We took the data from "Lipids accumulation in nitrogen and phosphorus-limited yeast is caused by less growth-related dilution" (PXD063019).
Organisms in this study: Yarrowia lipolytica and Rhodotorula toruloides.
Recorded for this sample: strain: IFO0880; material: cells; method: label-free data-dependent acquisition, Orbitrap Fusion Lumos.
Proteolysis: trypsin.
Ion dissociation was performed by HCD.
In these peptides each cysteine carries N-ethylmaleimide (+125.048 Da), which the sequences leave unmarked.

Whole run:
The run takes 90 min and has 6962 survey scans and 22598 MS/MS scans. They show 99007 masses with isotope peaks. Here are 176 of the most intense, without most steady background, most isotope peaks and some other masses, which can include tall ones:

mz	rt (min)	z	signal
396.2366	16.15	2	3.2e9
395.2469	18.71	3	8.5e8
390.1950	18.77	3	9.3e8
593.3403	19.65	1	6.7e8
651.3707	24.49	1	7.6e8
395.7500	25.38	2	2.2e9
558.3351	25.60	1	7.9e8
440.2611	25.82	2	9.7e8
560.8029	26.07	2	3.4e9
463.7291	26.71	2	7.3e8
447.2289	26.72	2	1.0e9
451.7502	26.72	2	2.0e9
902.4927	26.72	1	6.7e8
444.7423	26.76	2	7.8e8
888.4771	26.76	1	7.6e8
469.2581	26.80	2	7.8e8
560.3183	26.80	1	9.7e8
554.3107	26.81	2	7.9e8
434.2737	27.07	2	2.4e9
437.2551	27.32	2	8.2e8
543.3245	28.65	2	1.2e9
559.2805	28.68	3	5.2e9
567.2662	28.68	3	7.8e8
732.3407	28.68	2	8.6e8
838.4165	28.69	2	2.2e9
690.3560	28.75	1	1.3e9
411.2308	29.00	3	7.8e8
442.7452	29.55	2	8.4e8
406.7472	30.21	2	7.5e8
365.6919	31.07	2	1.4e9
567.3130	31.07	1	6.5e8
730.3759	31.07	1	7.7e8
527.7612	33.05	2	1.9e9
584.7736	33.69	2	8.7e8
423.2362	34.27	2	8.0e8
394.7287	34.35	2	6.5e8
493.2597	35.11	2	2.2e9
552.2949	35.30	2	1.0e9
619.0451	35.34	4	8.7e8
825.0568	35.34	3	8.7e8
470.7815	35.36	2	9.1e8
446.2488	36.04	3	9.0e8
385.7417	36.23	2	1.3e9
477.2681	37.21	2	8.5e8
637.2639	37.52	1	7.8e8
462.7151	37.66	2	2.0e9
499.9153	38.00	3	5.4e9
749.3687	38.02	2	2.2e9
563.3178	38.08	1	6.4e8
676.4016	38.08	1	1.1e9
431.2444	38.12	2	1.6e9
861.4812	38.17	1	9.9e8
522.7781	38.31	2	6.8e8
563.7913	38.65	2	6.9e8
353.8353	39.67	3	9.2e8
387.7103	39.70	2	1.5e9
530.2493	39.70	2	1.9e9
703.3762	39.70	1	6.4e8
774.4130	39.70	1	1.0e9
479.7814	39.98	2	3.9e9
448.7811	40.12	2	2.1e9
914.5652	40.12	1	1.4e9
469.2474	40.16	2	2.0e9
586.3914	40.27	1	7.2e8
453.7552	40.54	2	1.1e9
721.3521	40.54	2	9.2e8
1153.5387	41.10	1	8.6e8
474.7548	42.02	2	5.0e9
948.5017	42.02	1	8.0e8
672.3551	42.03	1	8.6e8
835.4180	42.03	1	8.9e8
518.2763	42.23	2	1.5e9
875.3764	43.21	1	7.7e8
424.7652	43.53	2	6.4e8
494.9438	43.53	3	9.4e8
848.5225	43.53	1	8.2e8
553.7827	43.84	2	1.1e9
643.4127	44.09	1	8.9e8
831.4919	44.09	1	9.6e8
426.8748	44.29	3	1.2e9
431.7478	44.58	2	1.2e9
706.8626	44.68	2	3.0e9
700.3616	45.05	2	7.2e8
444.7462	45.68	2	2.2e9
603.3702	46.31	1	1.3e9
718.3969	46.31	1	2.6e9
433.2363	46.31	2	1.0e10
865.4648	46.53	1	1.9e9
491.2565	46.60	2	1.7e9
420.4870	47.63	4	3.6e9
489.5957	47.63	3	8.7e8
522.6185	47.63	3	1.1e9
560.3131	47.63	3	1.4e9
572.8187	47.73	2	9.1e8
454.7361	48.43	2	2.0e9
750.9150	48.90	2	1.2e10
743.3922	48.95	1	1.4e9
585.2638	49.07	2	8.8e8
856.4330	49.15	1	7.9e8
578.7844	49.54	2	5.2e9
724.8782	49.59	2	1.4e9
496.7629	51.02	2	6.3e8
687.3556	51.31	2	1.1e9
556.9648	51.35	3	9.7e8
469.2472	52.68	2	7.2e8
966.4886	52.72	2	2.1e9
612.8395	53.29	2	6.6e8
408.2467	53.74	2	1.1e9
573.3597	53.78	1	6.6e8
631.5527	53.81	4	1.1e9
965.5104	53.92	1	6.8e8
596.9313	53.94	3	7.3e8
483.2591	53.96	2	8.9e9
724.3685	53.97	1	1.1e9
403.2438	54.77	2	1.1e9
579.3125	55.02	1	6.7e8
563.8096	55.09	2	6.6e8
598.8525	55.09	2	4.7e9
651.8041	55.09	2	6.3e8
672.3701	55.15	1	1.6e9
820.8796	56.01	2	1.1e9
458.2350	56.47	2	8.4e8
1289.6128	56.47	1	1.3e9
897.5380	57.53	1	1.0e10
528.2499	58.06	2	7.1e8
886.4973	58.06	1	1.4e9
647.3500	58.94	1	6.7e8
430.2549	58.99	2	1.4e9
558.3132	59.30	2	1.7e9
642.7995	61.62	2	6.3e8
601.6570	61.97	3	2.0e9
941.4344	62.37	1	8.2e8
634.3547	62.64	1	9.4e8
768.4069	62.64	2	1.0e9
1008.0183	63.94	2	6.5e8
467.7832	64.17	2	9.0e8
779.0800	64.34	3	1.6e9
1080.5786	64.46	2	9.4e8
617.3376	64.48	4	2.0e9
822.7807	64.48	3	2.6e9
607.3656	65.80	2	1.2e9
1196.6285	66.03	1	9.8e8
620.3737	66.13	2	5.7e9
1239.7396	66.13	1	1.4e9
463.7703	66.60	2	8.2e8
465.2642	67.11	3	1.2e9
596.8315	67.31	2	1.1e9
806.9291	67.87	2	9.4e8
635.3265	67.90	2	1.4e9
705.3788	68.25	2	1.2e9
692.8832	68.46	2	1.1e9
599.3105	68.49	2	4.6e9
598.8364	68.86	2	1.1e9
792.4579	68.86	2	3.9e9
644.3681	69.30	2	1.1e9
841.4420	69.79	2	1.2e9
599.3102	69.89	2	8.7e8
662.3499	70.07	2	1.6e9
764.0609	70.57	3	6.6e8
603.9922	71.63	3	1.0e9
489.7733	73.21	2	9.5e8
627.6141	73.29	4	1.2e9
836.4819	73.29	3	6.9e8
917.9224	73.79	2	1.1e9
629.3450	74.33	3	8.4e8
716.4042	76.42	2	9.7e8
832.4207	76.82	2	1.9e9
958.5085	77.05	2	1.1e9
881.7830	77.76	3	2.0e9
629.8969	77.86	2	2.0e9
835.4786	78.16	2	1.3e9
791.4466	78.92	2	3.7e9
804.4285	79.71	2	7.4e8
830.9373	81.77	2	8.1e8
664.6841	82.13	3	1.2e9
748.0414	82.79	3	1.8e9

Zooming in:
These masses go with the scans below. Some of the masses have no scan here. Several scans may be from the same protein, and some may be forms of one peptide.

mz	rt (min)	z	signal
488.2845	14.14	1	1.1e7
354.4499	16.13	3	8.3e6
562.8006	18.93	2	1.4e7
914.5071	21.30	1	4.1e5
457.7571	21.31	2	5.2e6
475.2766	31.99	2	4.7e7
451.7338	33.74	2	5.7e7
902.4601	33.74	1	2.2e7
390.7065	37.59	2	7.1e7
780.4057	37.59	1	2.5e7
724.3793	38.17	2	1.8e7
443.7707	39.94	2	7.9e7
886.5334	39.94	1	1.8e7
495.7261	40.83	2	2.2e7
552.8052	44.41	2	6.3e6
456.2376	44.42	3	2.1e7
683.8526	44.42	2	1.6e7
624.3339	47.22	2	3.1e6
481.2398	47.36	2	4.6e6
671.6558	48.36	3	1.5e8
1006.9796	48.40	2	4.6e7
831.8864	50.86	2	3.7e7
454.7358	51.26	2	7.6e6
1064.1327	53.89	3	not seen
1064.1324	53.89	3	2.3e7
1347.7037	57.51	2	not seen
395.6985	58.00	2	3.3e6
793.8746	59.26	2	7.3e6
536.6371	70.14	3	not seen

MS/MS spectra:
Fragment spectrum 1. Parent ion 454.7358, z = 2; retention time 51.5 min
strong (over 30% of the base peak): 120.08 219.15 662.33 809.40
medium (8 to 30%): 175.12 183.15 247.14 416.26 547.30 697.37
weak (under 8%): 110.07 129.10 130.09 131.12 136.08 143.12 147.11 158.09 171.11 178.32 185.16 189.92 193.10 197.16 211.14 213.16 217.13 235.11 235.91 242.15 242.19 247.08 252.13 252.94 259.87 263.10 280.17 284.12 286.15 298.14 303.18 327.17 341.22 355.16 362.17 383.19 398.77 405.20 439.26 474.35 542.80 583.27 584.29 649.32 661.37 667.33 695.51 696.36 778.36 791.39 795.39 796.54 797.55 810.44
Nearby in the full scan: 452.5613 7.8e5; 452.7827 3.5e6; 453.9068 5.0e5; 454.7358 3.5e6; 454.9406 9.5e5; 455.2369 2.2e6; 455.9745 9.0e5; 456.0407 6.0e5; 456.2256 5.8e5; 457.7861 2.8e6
Fragment ions:
- 175.12: y1
- 303.18: y2
- 416.26: y3
- 547.30: y4
- 662.33: y5
- 809.40: y6
- 405.20: y6²⁺
- 247.14: b2
- 362.17: b3
- 158.09: y1-NH3
- 286.15: y2-NH3
- 791.39: y6-H2O
- 219.15: a2
- 235.11: internal-FD-CO
- 242.15: internal-IQ
- 247.08: internal-DM
- 263.10: internal-FD
- 120.08: immonium F
Sequences that fit:
- VFDMIQR - 99%

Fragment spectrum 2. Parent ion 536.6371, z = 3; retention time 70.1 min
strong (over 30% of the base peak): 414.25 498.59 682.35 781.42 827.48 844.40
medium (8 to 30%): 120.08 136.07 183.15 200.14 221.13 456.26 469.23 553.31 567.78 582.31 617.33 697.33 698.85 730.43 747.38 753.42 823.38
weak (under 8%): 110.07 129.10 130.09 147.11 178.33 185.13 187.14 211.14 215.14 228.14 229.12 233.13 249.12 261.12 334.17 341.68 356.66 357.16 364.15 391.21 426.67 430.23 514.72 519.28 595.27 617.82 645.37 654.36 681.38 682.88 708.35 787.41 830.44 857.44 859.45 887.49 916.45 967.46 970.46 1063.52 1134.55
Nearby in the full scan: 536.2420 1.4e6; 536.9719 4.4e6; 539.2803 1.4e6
Fragment ions:
- 147.11: y1
- 730.43: y6
- 827.48: y7
- 414.25: y7²⁺
- 456.26: b4
- 553.31: b5
- 682.35: b6
- 341.68: b6²⁺
- 781.42: b7
- 391.21: b7²⁺
- 129.10: y1-H2O
- 130.09: y1-NH3
- 654.36: a6
- 753.42: a7
- 183.15: internal-PL-CO
- 211.14: internal-PL
- 229.12: internal-ID
- 469.23: internal-PLEE
- 582.31: internal-PLEEI
- 681.38: internal-PLEEIV
Sequences that fit:
- ARIDPEVPLEEIVK - 90%

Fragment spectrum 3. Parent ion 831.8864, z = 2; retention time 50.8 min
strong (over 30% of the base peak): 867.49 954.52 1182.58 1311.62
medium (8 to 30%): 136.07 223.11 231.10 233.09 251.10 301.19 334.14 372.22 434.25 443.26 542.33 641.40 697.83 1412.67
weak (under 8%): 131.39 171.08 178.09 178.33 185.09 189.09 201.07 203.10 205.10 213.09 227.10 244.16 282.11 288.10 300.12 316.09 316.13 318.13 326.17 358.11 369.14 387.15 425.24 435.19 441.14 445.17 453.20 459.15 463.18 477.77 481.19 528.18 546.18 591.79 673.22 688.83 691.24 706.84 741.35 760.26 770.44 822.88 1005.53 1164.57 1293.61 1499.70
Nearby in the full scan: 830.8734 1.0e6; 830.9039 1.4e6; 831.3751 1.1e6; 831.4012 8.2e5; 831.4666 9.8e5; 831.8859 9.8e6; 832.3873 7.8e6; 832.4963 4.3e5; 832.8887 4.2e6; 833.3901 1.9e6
Fragment ions:
- 244.16: y2
- 301.19: y3
- 372.22: y4
- 443.26: y5
- 542.33: y6
- 641.40: y7
- 770.44: y8
- 867.49: y9
- 434.25: y9²⁺
- 954.52: y10
- 477.77: y10²⁺
- 1182.58: y11
- 591.79: y11²⁺
- 1311.62: y12
- 1412.67: y13
- 706.84: y13²⁺
- 1499.70: y14
- 251.10: b2
- 481.19: b4
- 425.24: y9-H2O²⁺
- 1164.57: y11-H2O
- 1293.61: y12-H2O
- 697.83: y13-H2O²⁺
- 741.35: y14-H2O²⁺
- 233.09: b2-H2O
- 334.14: b3-H2O
- 463.18: b4-H2O
- 691.24: b5-H2O
- 223.11: a2
- 453.20: a4
- 822.88: prec-H2O²⁺
- 171.08: internal-ST-H2O
- 185.09: internal-SP
- 189.09: internal-ST
- 203.10: internal-TE-CO
- 213.09: internal-TE-H2O
- 227.10: internal-PE
- 231.10: internal-TE
- 288.10: internal-CS-CO
- 300.12: internal-STE-H2O
- 316.09: internal-CS
- 318.13: internal-STE
- 326.17: internal-PEV
- 358.11: internal-EC
- 441.14: internal-TEC-H2O
- 459.15: internal-TEC
- 546.18: internal-STEC
- 136.07: immonium Y
Sequences that fit:
- YSTECSPEVVAAGPK - 99%

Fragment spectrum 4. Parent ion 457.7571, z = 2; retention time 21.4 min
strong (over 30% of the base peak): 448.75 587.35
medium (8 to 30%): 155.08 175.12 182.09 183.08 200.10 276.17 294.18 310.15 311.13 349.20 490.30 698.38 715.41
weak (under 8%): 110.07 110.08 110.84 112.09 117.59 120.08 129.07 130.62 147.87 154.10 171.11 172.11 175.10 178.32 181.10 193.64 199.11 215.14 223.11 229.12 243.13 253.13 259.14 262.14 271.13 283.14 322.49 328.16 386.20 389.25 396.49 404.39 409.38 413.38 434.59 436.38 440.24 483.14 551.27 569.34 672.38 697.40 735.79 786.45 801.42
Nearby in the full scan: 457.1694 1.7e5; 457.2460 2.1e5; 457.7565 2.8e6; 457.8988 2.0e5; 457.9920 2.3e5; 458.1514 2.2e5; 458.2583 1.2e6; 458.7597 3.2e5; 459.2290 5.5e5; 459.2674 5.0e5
Fragment ions:
- 175.12: y1
- 276.17: y2
- 389.25: y3
- 490.30: y4
- 587.35: y5
- 294.18: y5²⁺
- 715.41: y6
- 786.45: y7
- 200.10: b2
- 328.16: b3
- 259.14: y2-NH3
- 569.34: y5-H2O
- 697.40: y6-H2O
- 698.38: y6-NH3
- 349.20: y6-H2O²⁺
- 182.09: b2-H2O
- 183.08: b2-NH3
- 310.15: b3-H2O
- 311.13: b3-NH3
- 172.11: a2
- 448.75: prec-H2O²⁺
- 171.11: internal-PT-CO
- 181.10: internal-PT-H2O
- 199.11: internal-PT
- 215.14: internal-TL
- 112.09: immonium R-NH3
Sequences that fit:
- QAQPTLTR - 98%

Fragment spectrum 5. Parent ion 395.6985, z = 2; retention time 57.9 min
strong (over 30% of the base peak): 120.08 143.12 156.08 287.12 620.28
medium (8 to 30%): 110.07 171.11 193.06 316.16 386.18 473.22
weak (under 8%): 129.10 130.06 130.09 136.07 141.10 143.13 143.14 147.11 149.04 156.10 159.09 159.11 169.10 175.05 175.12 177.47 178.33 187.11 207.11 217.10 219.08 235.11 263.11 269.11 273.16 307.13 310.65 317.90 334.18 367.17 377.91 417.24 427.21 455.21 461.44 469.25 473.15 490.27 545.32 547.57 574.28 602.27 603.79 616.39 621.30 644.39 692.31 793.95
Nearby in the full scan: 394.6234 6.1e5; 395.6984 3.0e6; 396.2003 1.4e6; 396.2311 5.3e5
Fragment ions:
- 156.08: y1
- 287.12: y2
- 386.18: y3
- 473.22: y4
- 620.28: y5
- 310.65: y5²⁺
- 171.11: b2
- 269.11: y2-H2O
- 455.21: y4-H2O
- 602.27: y5-H2O
- 143.12: a2
- 159.11: internal-SV-CO
- 169.10: internal-SV-H2O
- 187.11: internal-SV
- 207.11: internal-FS-CO
- 217.10: internal-FS-H2O
- 235.11: internal-FS
- 316.16: internal-FSV-H2O
- 334.18: internal-FSV
- 110.07: immonium H
- 120.08: immonium F
Sequences that fit:
- GIFSVMH - 98%

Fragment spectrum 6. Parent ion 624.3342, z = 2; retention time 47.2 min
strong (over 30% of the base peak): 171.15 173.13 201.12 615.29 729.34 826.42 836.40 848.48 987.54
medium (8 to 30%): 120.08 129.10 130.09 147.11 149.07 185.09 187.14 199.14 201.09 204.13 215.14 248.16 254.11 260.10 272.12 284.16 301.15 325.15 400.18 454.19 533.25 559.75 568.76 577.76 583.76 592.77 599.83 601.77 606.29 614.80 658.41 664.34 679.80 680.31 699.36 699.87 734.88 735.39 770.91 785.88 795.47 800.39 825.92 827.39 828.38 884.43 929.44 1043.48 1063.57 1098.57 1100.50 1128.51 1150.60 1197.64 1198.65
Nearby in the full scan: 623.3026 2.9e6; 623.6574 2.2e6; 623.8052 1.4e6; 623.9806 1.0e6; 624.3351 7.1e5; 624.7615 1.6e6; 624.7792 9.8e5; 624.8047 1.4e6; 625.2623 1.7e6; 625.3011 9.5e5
Fragment ions:
- 147.11: y1
- 204.13: y2
- 848.48: y8
- 1063.57: y10
- 1150.60: y11
- 185.09: b2
- 272.12: b3
- 400.18: b4
- 129.10: y1-H2O
- 130.09: y1-NH3
- 254.11: b3-H2O
Sequences that fit:
- PSSQPTYGLLGK - 99%

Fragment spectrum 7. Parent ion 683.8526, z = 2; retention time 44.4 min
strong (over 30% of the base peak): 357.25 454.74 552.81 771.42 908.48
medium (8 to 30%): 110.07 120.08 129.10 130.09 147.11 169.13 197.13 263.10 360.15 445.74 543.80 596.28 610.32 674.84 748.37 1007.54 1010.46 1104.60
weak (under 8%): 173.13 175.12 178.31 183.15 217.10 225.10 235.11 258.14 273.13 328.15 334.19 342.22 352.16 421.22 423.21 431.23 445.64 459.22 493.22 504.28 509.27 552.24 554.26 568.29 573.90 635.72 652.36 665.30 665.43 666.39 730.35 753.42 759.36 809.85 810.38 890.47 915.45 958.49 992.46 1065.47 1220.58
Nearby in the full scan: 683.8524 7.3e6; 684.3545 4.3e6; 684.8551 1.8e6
Fragment ions:
- 147.11: y1
- 357.25: y3
- 771.42: y7
- 908.48: y8
- 454.74: y8²⁺
- 1007.54: y9
- 504.28: y9²⁺
- 1104.60: y10
- 552.81: y10²⁺
- 610.32: y11²⁺
- 263.10: b2
- 360.15: b3
- 459.22: b4
- 596.28: b5
- 1010.46: b9
- 554.26: b10²⁺
- 129.10: y1-H2O
- 130.09: y1-NH3
- 334.19: y6-NH3²⁺
- 890.47: y8-H2O
- 445.74: y8-H2O²⁺
- 543.80: y10-H2O²⁺
- 665.30: b6-H2O
- 235.11: a2
- 431.23: a4
- 568.29: a5
- 674.84: prec-H2O²⁺
- 169.13: internal-PV-CO
- 197.13: internal-PV
- 225.10: internal-HS
- 328.15: internal-PTE
- 421.22: internal-PVHS
- 110.07: immonium H
- 120.08: immonium F
Sequences that fit:
- FDPVHSPTEPLK - 99%

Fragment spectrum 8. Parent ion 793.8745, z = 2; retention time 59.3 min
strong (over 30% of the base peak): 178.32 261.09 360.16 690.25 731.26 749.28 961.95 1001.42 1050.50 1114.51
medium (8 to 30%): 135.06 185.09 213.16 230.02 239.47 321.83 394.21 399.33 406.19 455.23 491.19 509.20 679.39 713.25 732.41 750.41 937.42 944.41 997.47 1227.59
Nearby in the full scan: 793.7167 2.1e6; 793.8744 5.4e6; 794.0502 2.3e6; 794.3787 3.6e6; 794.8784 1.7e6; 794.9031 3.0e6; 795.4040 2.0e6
Fragment ions:
- 944.41: y8
- 1001.42: y9
- 1114.51: y10
- 1227.59: y11
- 261.09: b2
- 360.16: b3
- 937.42: y9-CH4SO
- 1050.50: y10-CH4SO
- 455.23: b4-H2O
Sequences that fit:
- EMVILGTEYAGEM(ox)K - 90%

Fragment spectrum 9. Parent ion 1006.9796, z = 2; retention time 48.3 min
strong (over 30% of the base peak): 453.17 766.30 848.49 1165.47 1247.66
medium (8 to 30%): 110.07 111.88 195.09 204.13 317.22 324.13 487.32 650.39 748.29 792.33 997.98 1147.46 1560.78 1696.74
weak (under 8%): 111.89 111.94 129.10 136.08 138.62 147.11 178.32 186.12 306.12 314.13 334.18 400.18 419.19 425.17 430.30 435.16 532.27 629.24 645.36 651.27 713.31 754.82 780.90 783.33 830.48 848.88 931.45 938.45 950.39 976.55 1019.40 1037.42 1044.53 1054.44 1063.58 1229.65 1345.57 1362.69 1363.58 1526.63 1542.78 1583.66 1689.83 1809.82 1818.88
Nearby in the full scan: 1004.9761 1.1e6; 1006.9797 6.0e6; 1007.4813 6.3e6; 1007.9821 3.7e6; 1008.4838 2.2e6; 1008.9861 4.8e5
Relative to scan 6, the neutral mass is about 765.29 Da heavier. Recurring here: that scan's y1, y2, y8 and y10. Shifted by that mass: scan 6's b2 to 950.39 (b9 here), b3 to 1037.42 (b10 here), b4 to 1165.47 (b11 here).
Fragment ions:
- 147.11: y1
- 204.13: y2
- 317.22: y3
- 430.30: y4
- 487.32: y5
- 650.39: y6
- 848.49: y8
- 976.55: y9
- 1063.58: y10
- 1247.66: y12
- 1362.69: y13
- 1560.78: y15
- 780.90: y15²⁺
- 1689.83: y16
- 1818.88: y17
- 938.45: y18²⁺
- 195.09: b2
- 324.13: b3
- 453.17: b4
- 651.27: b6
- 766.30: b7
- 950.39: b9
- 1037.42: b10
- 1165.47: b11
- 1363.58: b13
- 1526.63: b14
- 1583.66: b15
- 792.33: b15²⁺
- 1696.74: b16
- 848.88: b16²⁺
- 1809.82: b17
- 129.10: y1-H2O
- 186.12: y2-H2O
- 830.48: y8-H2O
- 1229.65: y12-H2O
- 1542.78: y15-H2O
- 306.12: b3-H2O
- 435.16: b4-H2O
- 748.29: b7-H2O
- 1019.40: b10-H2O
- 1147.46: b11-H2O
- 1345.57: b13-H2O
- 754.82: b14-H2O²⁺
- 783.33: b15-H2O²⁺
- 425.17: a4
- 997.98: prec-H2O²⁺
- 314.13: internal-PTD
- 334.18: internal-YGL
- 400.18: internal-PSSQ
- 419.19: internal-PTYG
- 532.27: internal-PTYGL
- 645.36: internal-PTYGLL
- 110.07: immonium H
- 136.08: immonium Y
Sequences that fit:
- HGEEPTDPSSQPTYGLLGK - 99%

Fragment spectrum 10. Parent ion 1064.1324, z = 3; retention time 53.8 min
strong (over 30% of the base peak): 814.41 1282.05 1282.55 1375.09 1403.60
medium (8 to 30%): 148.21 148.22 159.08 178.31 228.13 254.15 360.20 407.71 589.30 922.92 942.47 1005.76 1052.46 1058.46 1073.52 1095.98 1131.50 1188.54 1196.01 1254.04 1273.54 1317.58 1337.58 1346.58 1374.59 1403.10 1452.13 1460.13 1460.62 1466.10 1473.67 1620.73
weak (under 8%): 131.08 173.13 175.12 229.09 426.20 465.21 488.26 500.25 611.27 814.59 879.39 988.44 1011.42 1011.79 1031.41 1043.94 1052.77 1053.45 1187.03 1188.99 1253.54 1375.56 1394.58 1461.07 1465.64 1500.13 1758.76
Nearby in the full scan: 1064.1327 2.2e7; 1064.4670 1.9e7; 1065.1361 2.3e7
Fragment ions:
- 175.12: y1
- 360.20: y3
- 488.26: y4
- 589.30: y5
- 814.41: y7
- 407.71: y7²⁺
- 942.47: y8
- 1073.52: y9
- 1188.54: y10
- 1317.58: y11
- 1473.67: y13
- 1620.73: y14
- 879.39: y15²⁺
- 922.92: y16²⁺
- 988.44: y17²⁺
- 1052.46: y18²⁺
- 1095.98: y19²⁺
- 1131.50: y20²⁺
- 1196.01: y21²⁺
- 1253.54: y22²⁺
- 1282.05: y23²⁺
- 1374.59: y25²⁺
- 1403.10: y26²⁺
- 1460.13: y27²⁺
- 159.08: b2
- 500.25: b6
- 1346.58: b14
- 1188.99: b23²⁺
- 1043.94: y18-NH3²⁺
- 1187.03: y21-H2O²⁺
- 1273.54: y23-NH3²⁺
- 1337.58: y24-NH3²⁺
- 1394.58: y26-NH3²⁺
- 254.15: b3-H2O
- 426.20: b5-NH3
- 611.27: b7-NH3
- 1500.13: b29-NH3²⁺
- 131.08: a2
- 1058.46: prec-NH3³⁺
- 228.13: internal-LN
- 229.09: internal-NGG
- 1254.04: y22²⁺ isotope
- 1282.55: y23²⁺ isotope
- 1375.09: y25²⁺ isotope
- 1403.60: y26²⁺ isotope
- 1460.62: y27²⁺ isotope
Sequences that fit:
- ASLNGGQGDEASQMSHFGVEDMQPQTQGQR - 99%

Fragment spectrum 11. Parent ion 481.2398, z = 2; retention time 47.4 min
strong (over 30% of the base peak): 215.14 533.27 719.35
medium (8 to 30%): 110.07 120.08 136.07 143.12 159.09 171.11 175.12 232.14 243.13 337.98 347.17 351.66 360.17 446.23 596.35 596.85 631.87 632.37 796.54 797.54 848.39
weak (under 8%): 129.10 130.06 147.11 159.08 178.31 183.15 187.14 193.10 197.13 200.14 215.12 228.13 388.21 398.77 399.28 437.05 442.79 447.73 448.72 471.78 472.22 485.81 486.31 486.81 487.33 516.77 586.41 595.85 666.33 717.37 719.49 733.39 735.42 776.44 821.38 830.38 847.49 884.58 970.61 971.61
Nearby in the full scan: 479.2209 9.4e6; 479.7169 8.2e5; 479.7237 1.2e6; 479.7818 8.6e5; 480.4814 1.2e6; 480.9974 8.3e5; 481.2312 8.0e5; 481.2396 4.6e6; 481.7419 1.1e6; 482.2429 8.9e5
Fragment ions:
- 175.12: y1
- 232.14: y2
- 347.17: y3
- 446.23: y4
- 533.27: y5
- 719.35: y6
- 360.17: y6²⁺
- 848.39: y7
- 243.13: b2
- 351.66: y6-NH3²⁺
- 830.38: y7-H2O
- 215.14: a2
- 159.09: immonium W
Sequences that fit:
- LEWSVDGR - 99%

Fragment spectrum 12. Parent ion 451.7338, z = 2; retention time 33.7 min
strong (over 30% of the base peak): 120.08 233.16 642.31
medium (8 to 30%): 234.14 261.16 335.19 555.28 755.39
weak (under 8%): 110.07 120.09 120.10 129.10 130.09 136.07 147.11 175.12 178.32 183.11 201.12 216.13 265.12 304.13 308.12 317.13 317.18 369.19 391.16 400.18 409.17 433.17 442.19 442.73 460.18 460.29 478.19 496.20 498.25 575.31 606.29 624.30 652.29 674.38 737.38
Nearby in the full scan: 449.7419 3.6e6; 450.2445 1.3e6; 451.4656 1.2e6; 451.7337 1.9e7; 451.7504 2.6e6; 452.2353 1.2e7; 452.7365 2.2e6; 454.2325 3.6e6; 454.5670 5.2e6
Fragment ions:
- 147.11: y1
- 234.14: y2
- 335.19: y3
- 498.25: y4
- 555.28: y5
- 642.31: y6
- 755.39: y7
- 261.16: b2
- 129.10: y1-H2O
- 130.09: y1-NH3
- 216.13: y2-H2O
- 317.18: y3-H2O
- 624.30: y6-H2O
- 737.38: y7-H2O
- 369.19: y7-H2O²⁺
- 233.16: a2
- 442.73: prec-H2O²⁺
- 183.11: internal-LS-H2O
- 201.12: internal-LS
- 265.12: internal-YT
- 308.12: internal-SGY
- 409.17: internal-SGYT
- 120.08: immonium F
- 136.07: immonium Y
Sequences that fit:
- FLSGYTSK - 98%

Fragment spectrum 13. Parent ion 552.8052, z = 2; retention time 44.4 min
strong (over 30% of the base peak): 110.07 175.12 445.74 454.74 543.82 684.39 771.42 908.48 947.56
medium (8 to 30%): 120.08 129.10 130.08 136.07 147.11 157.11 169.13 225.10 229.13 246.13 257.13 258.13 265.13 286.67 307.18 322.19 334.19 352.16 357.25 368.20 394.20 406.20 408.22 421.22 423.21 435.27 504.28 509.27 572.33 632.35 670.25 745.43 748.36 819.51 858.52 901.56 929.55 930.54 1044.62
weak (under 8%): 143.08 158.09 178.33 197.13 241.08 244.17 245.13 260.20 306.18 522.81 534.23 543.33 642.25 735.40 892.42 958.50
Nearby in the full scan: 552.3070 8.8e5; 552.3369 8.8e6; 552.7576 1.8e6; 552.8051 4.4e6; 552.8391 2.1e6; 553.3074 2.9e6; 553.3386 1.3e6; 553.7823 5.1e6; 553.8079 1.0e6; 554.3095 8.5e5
Compared with scan 7, this peptide measures about 262.09 Da lighter. The two peak together, so the shorter may have broken off the longer in the ion source. The peaks in common include scan 7's y1, y3, y7, y8, y8²⁺ and y9²⁺. Moved by the same mass, divided by the ion's charge: scan 7's b4 to 197.13 (b2 here), b5 to 334.19 (b3 here), b9 to 748.36 (b7 here), b10²⁺ to 423.21 (b8²⁺ here).
Fragment ions:
- 147.11: y1
- 260.20: y2
- 357.25: y3
- 684.39: y6
- 771.42: y7
- 908.48: y8
- 454.74: y8²⁺
- 504.28: y9²⁺
- 197.13: b2
- 334.19: b3
- 421.22: b4
- 748.36: b7
- 423.21: b8²⁺
- 958.50: b9
- 129.10: y1-H2O
- 130.08: y1-NH3
- 445.74: y8-H2O²⁺
- 169.13: a2
- 225.10: internal-HS
- 110.07: immonium H
Sequences that fit:
- PVHSPTEPLK - 99%

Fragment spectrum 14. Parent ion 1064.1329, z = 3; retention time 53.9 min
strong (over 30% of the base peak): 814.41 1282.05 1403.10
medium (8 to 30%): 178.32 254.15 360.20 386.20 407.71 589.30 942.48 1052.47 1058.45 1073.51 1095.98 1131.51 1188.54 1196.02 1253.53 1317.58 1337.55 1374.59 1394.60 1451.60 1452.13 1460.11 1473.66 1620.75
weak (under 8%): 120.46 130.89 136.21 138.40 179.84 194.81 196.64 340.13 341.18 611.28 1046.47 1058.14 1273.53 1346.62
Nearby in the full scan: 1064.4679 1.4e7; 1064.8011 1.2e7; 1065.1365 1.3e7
Same precursor as scan 10 and at about the same time. Recurring here: that scan's y19²⁺, y20²⁺, y21²⁺, y22²⁺, y23²⁺, y25²⁺, y26²⁺ and y27²⁺.
Fragment ions:
- 360.20: y3
- 589.30: y5
- 814.41: y7
- 407.71: y7²⁺
- 942.48: y8
- 1073.51: y9
- 1188.54: y10
- 1317.58: y11
- 1473.66: y13
- 1620.75: y14
- 1052.47: y18²⁺
- 1095.98: y19²⁺
- 1131.51: y20²⁺
- 1196.02: y21²⁺
- 1253.53: y22²⁺
- 1282.05: y23²⁺
- 1374.59: y25²⁺
- 1403.10: y26²⁺
- 1460.11: y27²⁺
- 386.20: b4
- 1273.53: y23-NH3²⁺
- 1337.55: y24-NH3²⁺
- 1394.60: y26-NH3²⁺
- 1451.60: y27-NH3²⁺
- 254.15: b3-H2O
- 611.28: b7-NH3
- 1058.14: prec-H2O³⁺
- 1058.45: prec-NH3³⁺
Sequences that fit:
- ASLNGGQGDEASQMSHFGVEDMQPQTQGQR - 99%

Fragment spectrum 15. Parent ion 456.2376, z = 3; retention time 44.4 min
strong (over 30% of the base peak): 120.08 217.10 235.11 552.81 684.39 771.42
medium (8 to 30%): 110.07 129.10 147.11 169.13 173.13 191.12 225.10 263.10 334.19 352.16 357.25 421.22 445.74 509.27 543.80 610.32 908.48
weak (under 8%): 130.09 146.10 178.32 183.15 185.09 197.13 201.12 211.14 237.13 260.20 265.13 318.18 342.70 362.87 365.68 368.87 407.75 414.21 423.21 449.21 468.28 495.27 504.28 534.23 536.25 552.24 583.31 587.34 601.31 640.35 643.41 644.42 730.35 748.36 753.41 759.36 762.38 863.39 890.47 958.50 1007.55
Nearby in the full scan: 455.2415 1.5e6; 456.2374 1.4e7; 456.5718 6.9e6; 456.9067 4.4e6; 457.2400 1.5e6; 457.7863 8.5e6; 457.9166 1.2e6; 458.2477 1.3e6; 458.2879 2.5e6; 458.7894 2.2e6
Same neutral mass as scan 7, at another charge and at about the same time. Recurring here: that scan's y1, y3, y7, y8, y9, y9²⁺, y10²⁺ and y11²⁺.
Fragment ions:
- 147.11: y1
- 260.20: y2
- 357.25: y3
- 587.34: y5
- 684.39: y6
- 342.70: y6²⁺
- 771.42: y7
- 908.48: y8
- 1007.55: y9
- 504.28: y9²⁺
- 552.81: y10²⁺
- 368.87: y10³⁺
- 610.32: y11²⁺
- 263.10: b2
- 129.10: y1-H2O
- 130.09: y1-NH3
- 468.28: y4-H2O
- 334.19: y6-NH3²⁺
- 753.41: y7-H2O
- 890.47: y8-H2O
- 445.74: y8-H2O²⁺
- 495.27: y9-H2O²⁺
- 543.80: y10-H2O²⁺
- 601.31: y11-H2O²⁺
- 235.11: a2
- 169.13: internal-PV-CO
- 183.15: internal-PL-CO
- 185.09: internal-SP
- 197.13: internal-PV
- 211.14: internal-PL
- 225.10: internal-HS
- 237.13: internal-VH
- 421.22: internal-PVHS
- 449.21: internal-DPVH
- 110.07: immonium H
- 120.08: immonium F
Sequences that fit:
- FDPVHSPTEPLK - 99%

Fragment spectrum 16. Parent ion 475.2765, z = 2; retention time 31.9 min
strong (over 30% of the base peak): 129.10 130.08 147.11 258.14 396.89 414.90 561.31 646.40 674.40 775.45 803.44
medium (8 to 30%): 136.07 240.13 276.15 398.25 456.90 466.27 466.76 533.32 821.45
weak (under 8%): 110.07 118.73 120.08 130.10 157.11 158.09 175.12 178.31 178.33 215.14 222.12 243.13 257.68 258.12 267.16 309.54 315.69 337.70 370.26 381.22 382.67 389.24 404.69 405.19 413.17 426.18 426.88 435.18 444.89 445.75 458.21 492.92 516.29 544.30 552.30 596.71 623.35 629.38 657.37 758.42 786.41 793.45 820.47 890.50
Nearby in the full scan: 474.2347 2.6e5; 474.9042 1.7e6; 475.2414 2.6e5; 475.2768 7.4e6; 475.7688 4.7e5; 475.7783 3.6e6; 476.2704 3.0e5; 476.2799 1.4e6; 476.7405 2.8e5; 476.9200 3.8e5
Fragment ions:
- 147.11: y1
- 276.15: y2
- 389.24: y3
- 552.30: y4
- 623.35: y5
- 793.45: y7
- 398.25: b4
- 561.31: b5
- 674.40: b6
- 337.70: b6²⁺
- 803.44: b7
- 129.10: y1-H2O
- 130.08: y1-NH3
- 258.14: y2-H2O
- 775.45: y7-H2O
- 381.22: b4-NH3
- 544.30: b5-NH3
- 657.37: b6-NH3
- 786.41: b7-NH3
- 370.26: a4
- 533.32: a5
- 646.40: a6
- 466.27: prec-H2O²⁺
- 466.76: prec-NH3²⁺
- 215.14: internal-LE-CO
- 243.13: internal-LE
- 136.07: immonium Y
Sequences that fit:
- RGLAYLEK - 95%

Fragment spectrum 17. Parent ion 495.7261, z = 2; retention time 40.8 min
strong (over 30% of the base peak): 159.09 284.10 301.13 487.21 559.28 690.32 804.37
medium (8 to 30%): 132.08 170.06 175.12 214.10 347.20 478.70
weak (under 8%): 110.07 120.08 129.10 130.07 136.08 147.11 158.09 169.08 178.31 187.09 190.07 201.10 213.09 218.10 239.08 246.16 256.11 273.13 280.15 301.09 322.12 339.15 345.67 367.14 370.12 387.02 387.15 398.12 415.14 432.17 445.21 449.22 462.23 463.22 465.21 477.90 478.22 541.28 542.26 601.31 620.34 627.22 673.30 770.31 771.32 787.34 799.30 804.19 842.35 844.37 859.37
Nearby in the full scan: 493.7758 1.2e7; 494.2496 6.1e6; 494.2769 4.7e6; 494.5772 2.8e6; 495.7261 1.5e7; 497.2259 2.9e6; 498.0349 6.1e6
Fragment ions:
- 175.12: y1
- 246.16: y2
- 347.20: y3
- 462.23: y4
- 559.28: y5
- 280.15: y5²⁺
- 690.32: y6
- 345.67: y6²⁺
- 804.37: y7
- 301.13: b2
- 432.17: b3
- 158.09: y1-NH3
- 445.21: y4-NH3
- 541.28: y5-H2O
- 542.26: y5-NH3
- 673.30: y6-NH3
- 787.34: y7-NH3
- 284.10: b2-NH3
- 415.14: b3-NH3
- 627.22: b5-NH3
- 799.30: b7-NH3
- 273.13: a2
- 487.21: prec-NH3²⁺
- 213.09: internal-PD
- 159.09: immonium W
Sequences that fit:
- WNMPDTAR - 99%

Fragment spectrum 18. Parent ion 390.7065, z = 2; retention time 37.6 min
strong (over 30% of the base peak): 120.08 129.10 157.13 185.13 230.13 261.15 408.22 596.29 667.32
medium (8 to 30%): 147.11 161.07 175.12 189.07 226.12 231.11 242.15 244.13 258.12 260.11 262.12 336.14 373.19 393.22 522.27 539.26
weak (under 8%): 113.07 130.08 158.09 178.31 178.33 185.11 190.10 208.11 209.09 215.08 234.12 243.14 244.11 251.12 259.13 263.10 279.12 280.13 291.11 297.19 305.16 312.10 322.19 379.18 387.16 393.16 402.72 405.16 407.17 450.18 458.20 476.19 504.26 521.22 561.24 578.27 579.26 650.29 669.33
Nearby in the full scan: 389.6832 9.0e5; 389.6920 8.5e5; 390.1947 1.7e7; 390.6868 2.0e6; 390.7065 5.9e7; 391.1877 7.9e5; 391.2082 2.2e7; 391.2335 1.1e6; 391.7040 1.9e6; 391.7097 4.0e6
Fragment ions:
- 147.11: y1
- 261.15: y2
- 408.22: y3
- 539.26: y4
- 596.29: y5
- 667.32: y6
- 185.13: b2
- 242.15: b3
- 373.19: b4
- 129.10: y1-H2O
- 130.08: y1-NH3
- 243.14: y2-H2O
- 244.13: y2-NH3
- 579.26: y5-NH3
- 650.29: y6-NH3
- 157.13: a2
- 161.07: internal-GM-CO
- 189.07: internal-GM
- 234.12: internal-FN-CO
- 251.12: internal-MF-CO
- 260.11: internal-AGM
- 262.12: internal-FN
- 279.12: internal-MF
- 336.14: internal-GMF
- 407.17: internal-AGMF
- 120.08: immonium F
Sequences that fit:
- LAGMFNK - 99%

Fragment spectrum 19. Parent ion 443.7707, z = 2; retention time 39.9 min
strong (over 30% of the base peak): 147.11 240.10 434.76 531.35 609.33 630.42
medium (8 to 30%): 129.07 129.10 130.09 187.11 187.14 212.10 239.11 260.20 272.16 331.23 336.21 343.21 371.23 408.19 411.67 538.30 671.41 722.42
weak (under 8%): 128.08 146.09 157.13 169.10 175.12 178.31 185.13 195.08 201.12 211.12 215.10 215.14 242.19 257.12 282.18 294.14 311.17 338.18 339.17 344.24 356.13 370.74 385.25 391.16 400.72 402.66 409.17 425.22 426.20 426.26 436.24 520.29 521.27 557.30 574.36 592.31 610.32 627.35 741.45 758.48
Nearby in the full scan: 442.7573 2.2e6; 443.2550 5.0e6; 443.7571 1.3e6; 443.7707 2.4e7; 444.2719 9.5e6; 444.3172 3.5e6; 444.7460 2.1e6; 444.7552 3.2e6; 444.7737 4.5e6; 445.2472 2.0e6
Fragment ions:
- 147.11: y1
- 260.20: y2
- 331.23: y3
- 531.35: y5
- 630.42: y6
- 758.48: y7
- 257.12: b2
- 627.35: b6
- 129.10: y1-H2O
- 130.09: y1-NH3
- 242.19: y2-H2O
- 741.45: y7-NH3
- 370.74: y7-H2O²⁺
- 371.23: y7-NH3²⁺
- 239.11: b2-H2O
- 240.10: b2-NH3
- 338.18: b3-H2O
- 339.17: b3-NH3
- 425.22: b4-H2O
- 426.20: b4-NH3
- 538.30: b5-H2O
- 609.33: b6-H2O
- 610.32: b6-NH3
- 722.42: b7-H2O
- 434.76: prec-H2O²⁺
- 157.13: internal-LA-CO
- 169.10: internal-VS-H2O
- 185.13: internal-LA
- 187.11: internal-VS
- 201.12: internal-SL
- 272.16: internal-SLA
Sequences that fit:
- QQVSLAIK - 99%

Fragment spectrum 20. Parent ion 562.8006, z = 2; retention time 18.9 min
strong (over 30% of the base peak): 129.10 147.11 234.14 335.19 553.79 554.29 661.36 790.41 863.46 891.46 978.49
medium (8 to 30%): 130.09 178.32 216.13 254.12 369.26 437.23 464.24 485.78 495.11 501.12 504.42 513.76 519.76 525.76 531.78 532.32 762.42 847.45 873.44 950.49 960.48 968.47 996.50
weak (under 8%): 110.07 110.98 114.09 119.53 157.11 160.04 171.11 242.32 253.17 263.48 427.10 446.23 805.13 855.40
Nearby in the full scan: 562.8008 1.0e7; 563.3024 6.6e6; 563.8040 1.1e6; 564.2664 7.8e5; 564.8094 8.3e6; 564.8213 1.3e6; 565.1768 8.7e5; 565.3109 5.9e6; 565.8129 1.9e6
Fragment ions:
- 147.11: y1
- 234.14: y2
- 335.19: y3
- 464.24: y4
- 855.40: y7
- 369.26: b3
- 532.32: b4
- 661.36: b5
- 790.41: b6
- 891.46: b7
- 446.23: b7²⁺
- 978.49: b8
- 129.10: y1-H2O
- 130.09: y1-NH3
- 216.13: y2-H2O
- 950.49: y8-H2O
- 253.17: b2-NH3
- 873.44: b7-H2O
- 437.23: b7-H2O²⁺
- 960.48: b8-H2O
- 762.42: a6
- 863.46: a7
- 553.79: prec-H2O²⁺
- 554.29: prec-NH3²⁺
Sequences that fit:
- RIVYEETSK - 99%

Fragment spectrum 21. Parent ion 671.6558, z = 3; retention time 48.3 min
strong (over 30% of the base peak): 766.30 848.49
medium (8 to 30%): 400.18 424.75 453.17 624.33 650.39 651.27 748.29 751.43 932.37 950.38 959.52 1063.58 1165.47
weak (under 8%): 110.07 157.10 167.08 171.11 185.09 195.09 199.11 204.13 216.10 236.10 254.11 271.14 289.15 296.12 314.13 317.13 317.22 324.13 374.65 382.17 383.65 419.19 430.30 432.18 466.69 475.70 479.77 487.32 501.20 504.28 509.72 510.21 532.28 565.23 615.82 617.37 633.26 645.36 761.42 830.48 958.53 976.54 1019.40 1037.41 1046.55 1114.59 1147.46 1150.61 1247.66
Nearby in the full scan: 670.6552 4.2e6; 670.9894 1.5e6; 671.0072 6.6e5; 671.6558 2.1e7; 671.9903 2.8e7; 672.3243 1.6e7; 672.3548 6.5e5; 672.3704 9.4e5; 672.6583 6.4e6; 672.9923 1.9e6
The same neutral mass as scan 9, in a different charge state and at about the same time. Recurring here: scan 9's y3, y4, y5, y6, y8, y9, y10 and y12.
Fragment ions:
- 204.13: y2
- 317.22: y3
- 430.30: y4
- 487.32: y5
- 650.39: y6
- 751.43: y7
- 848.49: y8
- 424.75: y8²⁺
- 976.54: y9
- 1063.58: y10
- 1150.61: y11
- 1247.66: y12
- 624.33: y12²⁺
- 195.09: b2
- 324.13: b3
- 453.17: b4
- 651.27: b6
- 766.30: b7
- 383.65: b7²⁺
- 432.18: b8²⁺
- 950.38: b9
- 475.70: b9²⁺
- 1037.41: b10
- 1165.47: b11
- 830.48: y8-H2O
- 958.53: y9-H2O
- 959.52: y9-NH3
- 479.77: y9-H2O²⁺
- 1046.55: y10-NH3
- 615.82: y12-NH3²⁺
- 633.26: b6-H2O
- 317.13: b6-H2O²⁺
- 748.29: b7-H2O
- 374.65: b7-H2O²⁺
- 932.37: b9-H2O
- 466.69: b9-H2O²⁺
- 1019.40: b10-H2O
- 510.21: b10-H2O²⁺
- 1147.46: b11-H2O
- 157.10: internal-PS-CO
- 167.08: internal-PS-H2O
- 171.11: internal-GL
- 185.09: internal-PS
- 199.11: internal-PT
- 216.10: internal-SQ
- 296.12: internal-PTD-H2O
- 314.13: internal-PTD
- 400.18: internal-PSSQ
- 419.19: internal-PTYG
- 532.28: internal-PTYGL
- 645.36: internal-PTYGLL
- 110.07: immonium H
Sequences that fit:
- HGEEPTDPSSQPTYGLLGK - 99%

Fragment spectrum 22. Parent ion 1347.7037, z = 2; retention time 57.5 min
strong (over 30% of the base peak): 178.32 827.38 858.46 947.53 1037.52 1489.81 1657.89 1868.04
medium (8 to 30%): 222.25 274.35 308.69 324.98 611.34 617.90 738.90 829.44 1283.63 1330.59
Fragment ions:
- 611.34: y6
- 947.53: y10
- 1489.81: y16
- 1657.89: y18
- 829.44: y18²⁺
- 1868.04: y20
- 827.38: b10
- 1037.52: b12
Sequences that fit:
- AAGVEGAAEAPIPAPTATTAPAPAPAQPAK - 60%
- another sequence or form - 40%

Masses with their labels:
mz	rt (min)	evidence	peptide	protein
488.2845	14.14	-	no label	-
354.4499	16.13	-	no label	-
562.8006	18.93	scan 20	RIVYEETSK	Phosphoenolpyruvate carboxykinase (ATP) (A0A2S9ZY59)
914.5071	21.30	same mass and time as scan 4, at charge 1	QAQPTLTR	Epoxide hydrolase (A0A2T0AGD5)
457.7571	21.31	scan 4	QAQPTLTR	Epoxide hydrolase (A0A2T0AGD5)
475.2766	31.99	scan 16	RGLAYLEK	Epoxide hydrolase (A0A2T0AGD5)
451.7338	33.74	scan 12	FLSGYTSK	Phosphoenolpyruvate carboxykinase (ATP) (A0A2S9ZY59)
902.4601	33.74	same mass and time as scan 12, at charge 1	FLSGYTSK	Phosphoenolpyruvate carboxykinase (ATP) (A0A2S9ZY59)
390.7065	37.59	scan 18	LAGMFNK	Phosphoenolpyruvate carboxykinase (ATP) (A0A2S9ZY59)
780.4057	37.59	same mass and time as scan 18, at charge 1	LAGMFNK	Phosphoenolpyruvate carboxykinase (ATP) (A0A2S9ZY59)
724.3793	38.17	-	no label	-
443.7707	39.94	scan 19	QQVSLAIK	Uncharacterized protein (A0A0K3CPD6)
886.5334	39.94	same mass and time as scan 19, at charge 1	QQVSLAIK	Uncharacterized protein (A0A0K3CPD6)
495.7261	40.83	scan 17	WNMPDTAR	Epoxide hydrolase (A0A2T0AGD5)
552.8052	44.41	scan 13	PVHSPTEPLK	Uncharacterized protein (A0A0K3C7R3)
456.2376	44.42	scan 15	FDPVHSPTEPLK	Uncharacterized protein (A0A0K3C7R3)
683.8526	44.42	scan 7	FDPVHSPTEPLK	Uncharacterized protein (A0A0K3C7R3)
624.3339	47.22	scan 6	PSSQPTYGLLGK	a variant or close relative of Phosphoenolpyruvate carboxykinase (ATP) (A0A2S9ZY59)
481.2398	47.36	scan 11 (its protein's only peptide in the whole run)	LEWSVDGR	BY PROTMAP: gi|472584611|gb|EMS22197.1| WD repeat protein [Rhodosporidium toruloides NP11] gi|647399282|emb|CDR43849.1| RHTO0S08e06986g1_1 [Rhodosporidium toruloides] (A0A0K3CIS9) (rests on one peptide)
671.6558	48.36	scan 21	HGEEPTDPSSQPTYGLLGK	a variant or close relative of Phosphoenolpyruvate carboxykinase (ATP) (A0A2S9ZY59)
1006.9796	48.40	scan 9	HGEEPTDPSSQPTYGLLGK	a variant or close relative of Phosphoenolpyruvate carboxykinase (ATP) (A0A2S9ZY59)
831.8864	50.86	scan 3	YSTECSPEVVAAGPK	Phosphoenolpyruvate carboxykinase (ATP) (A0A2S9ZY59)
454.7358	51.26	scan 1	VFDMIQR	ATP-dependent RNA helicase eIF4A (A0A0K3CGW5)
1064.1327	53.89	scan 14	ASLNGGQGDEASQMSHFGVEDMQPQTQGQR	Uncharacterized protein (A0A0K3C7R3)
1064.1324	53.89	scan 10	ASLNGGQGDEASQMSHFGVEDMQPQTQGQR	Uncharacterized protein (A0A0K3C7R3)
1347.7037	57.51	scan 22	AAGVEGAAEAPIPAPTATTAPAPAPAQPAK (uncertain)	Uncharacterized protein (A0A0K3CPD6), if the peptide is right
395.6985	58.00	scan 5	GIFSVMH	Phosphoenolpyruvate carboxykinase (ATP) (A0A2S9ZY59)
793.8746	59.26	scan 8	EMVILGTEYAGEM(ox)K	Phosphoenolpyruvate carboxykinase (ATP) (A0A2S9ZY59)
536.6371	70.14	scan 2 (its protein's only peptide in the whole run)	ARIDPEVPLEEIVK	ELMO/CED-12 family-domain containing protein (A0A2T0AJC9) (rests on one peptide)

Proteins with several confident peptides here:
- Scans 3, 5, 6, 8, 9, 12, 18, 20 and 21: 8 peptides of Phosphoenolpyruvate carboxykinase (ATP) (AAT19DRAFT_10841, A0A2S9ZY59) or of its close relatives.
- Scans 4, 16 and 17: 3 peptides of Epoxide hydrolase (AAT19DRAFT_12468, A0A2T0AGD5). These scans cover residues 163-170, 250-257 and 304-311 of its 412 residues.
- Scans 7, 10, 13, 14 and 15: 3 peptides of Uncharacterized protein (FGENESH: predicted gene_1.381, A0A0K3C7R3). These scans cover residues 196-207 and 395-424 of its 444 residues.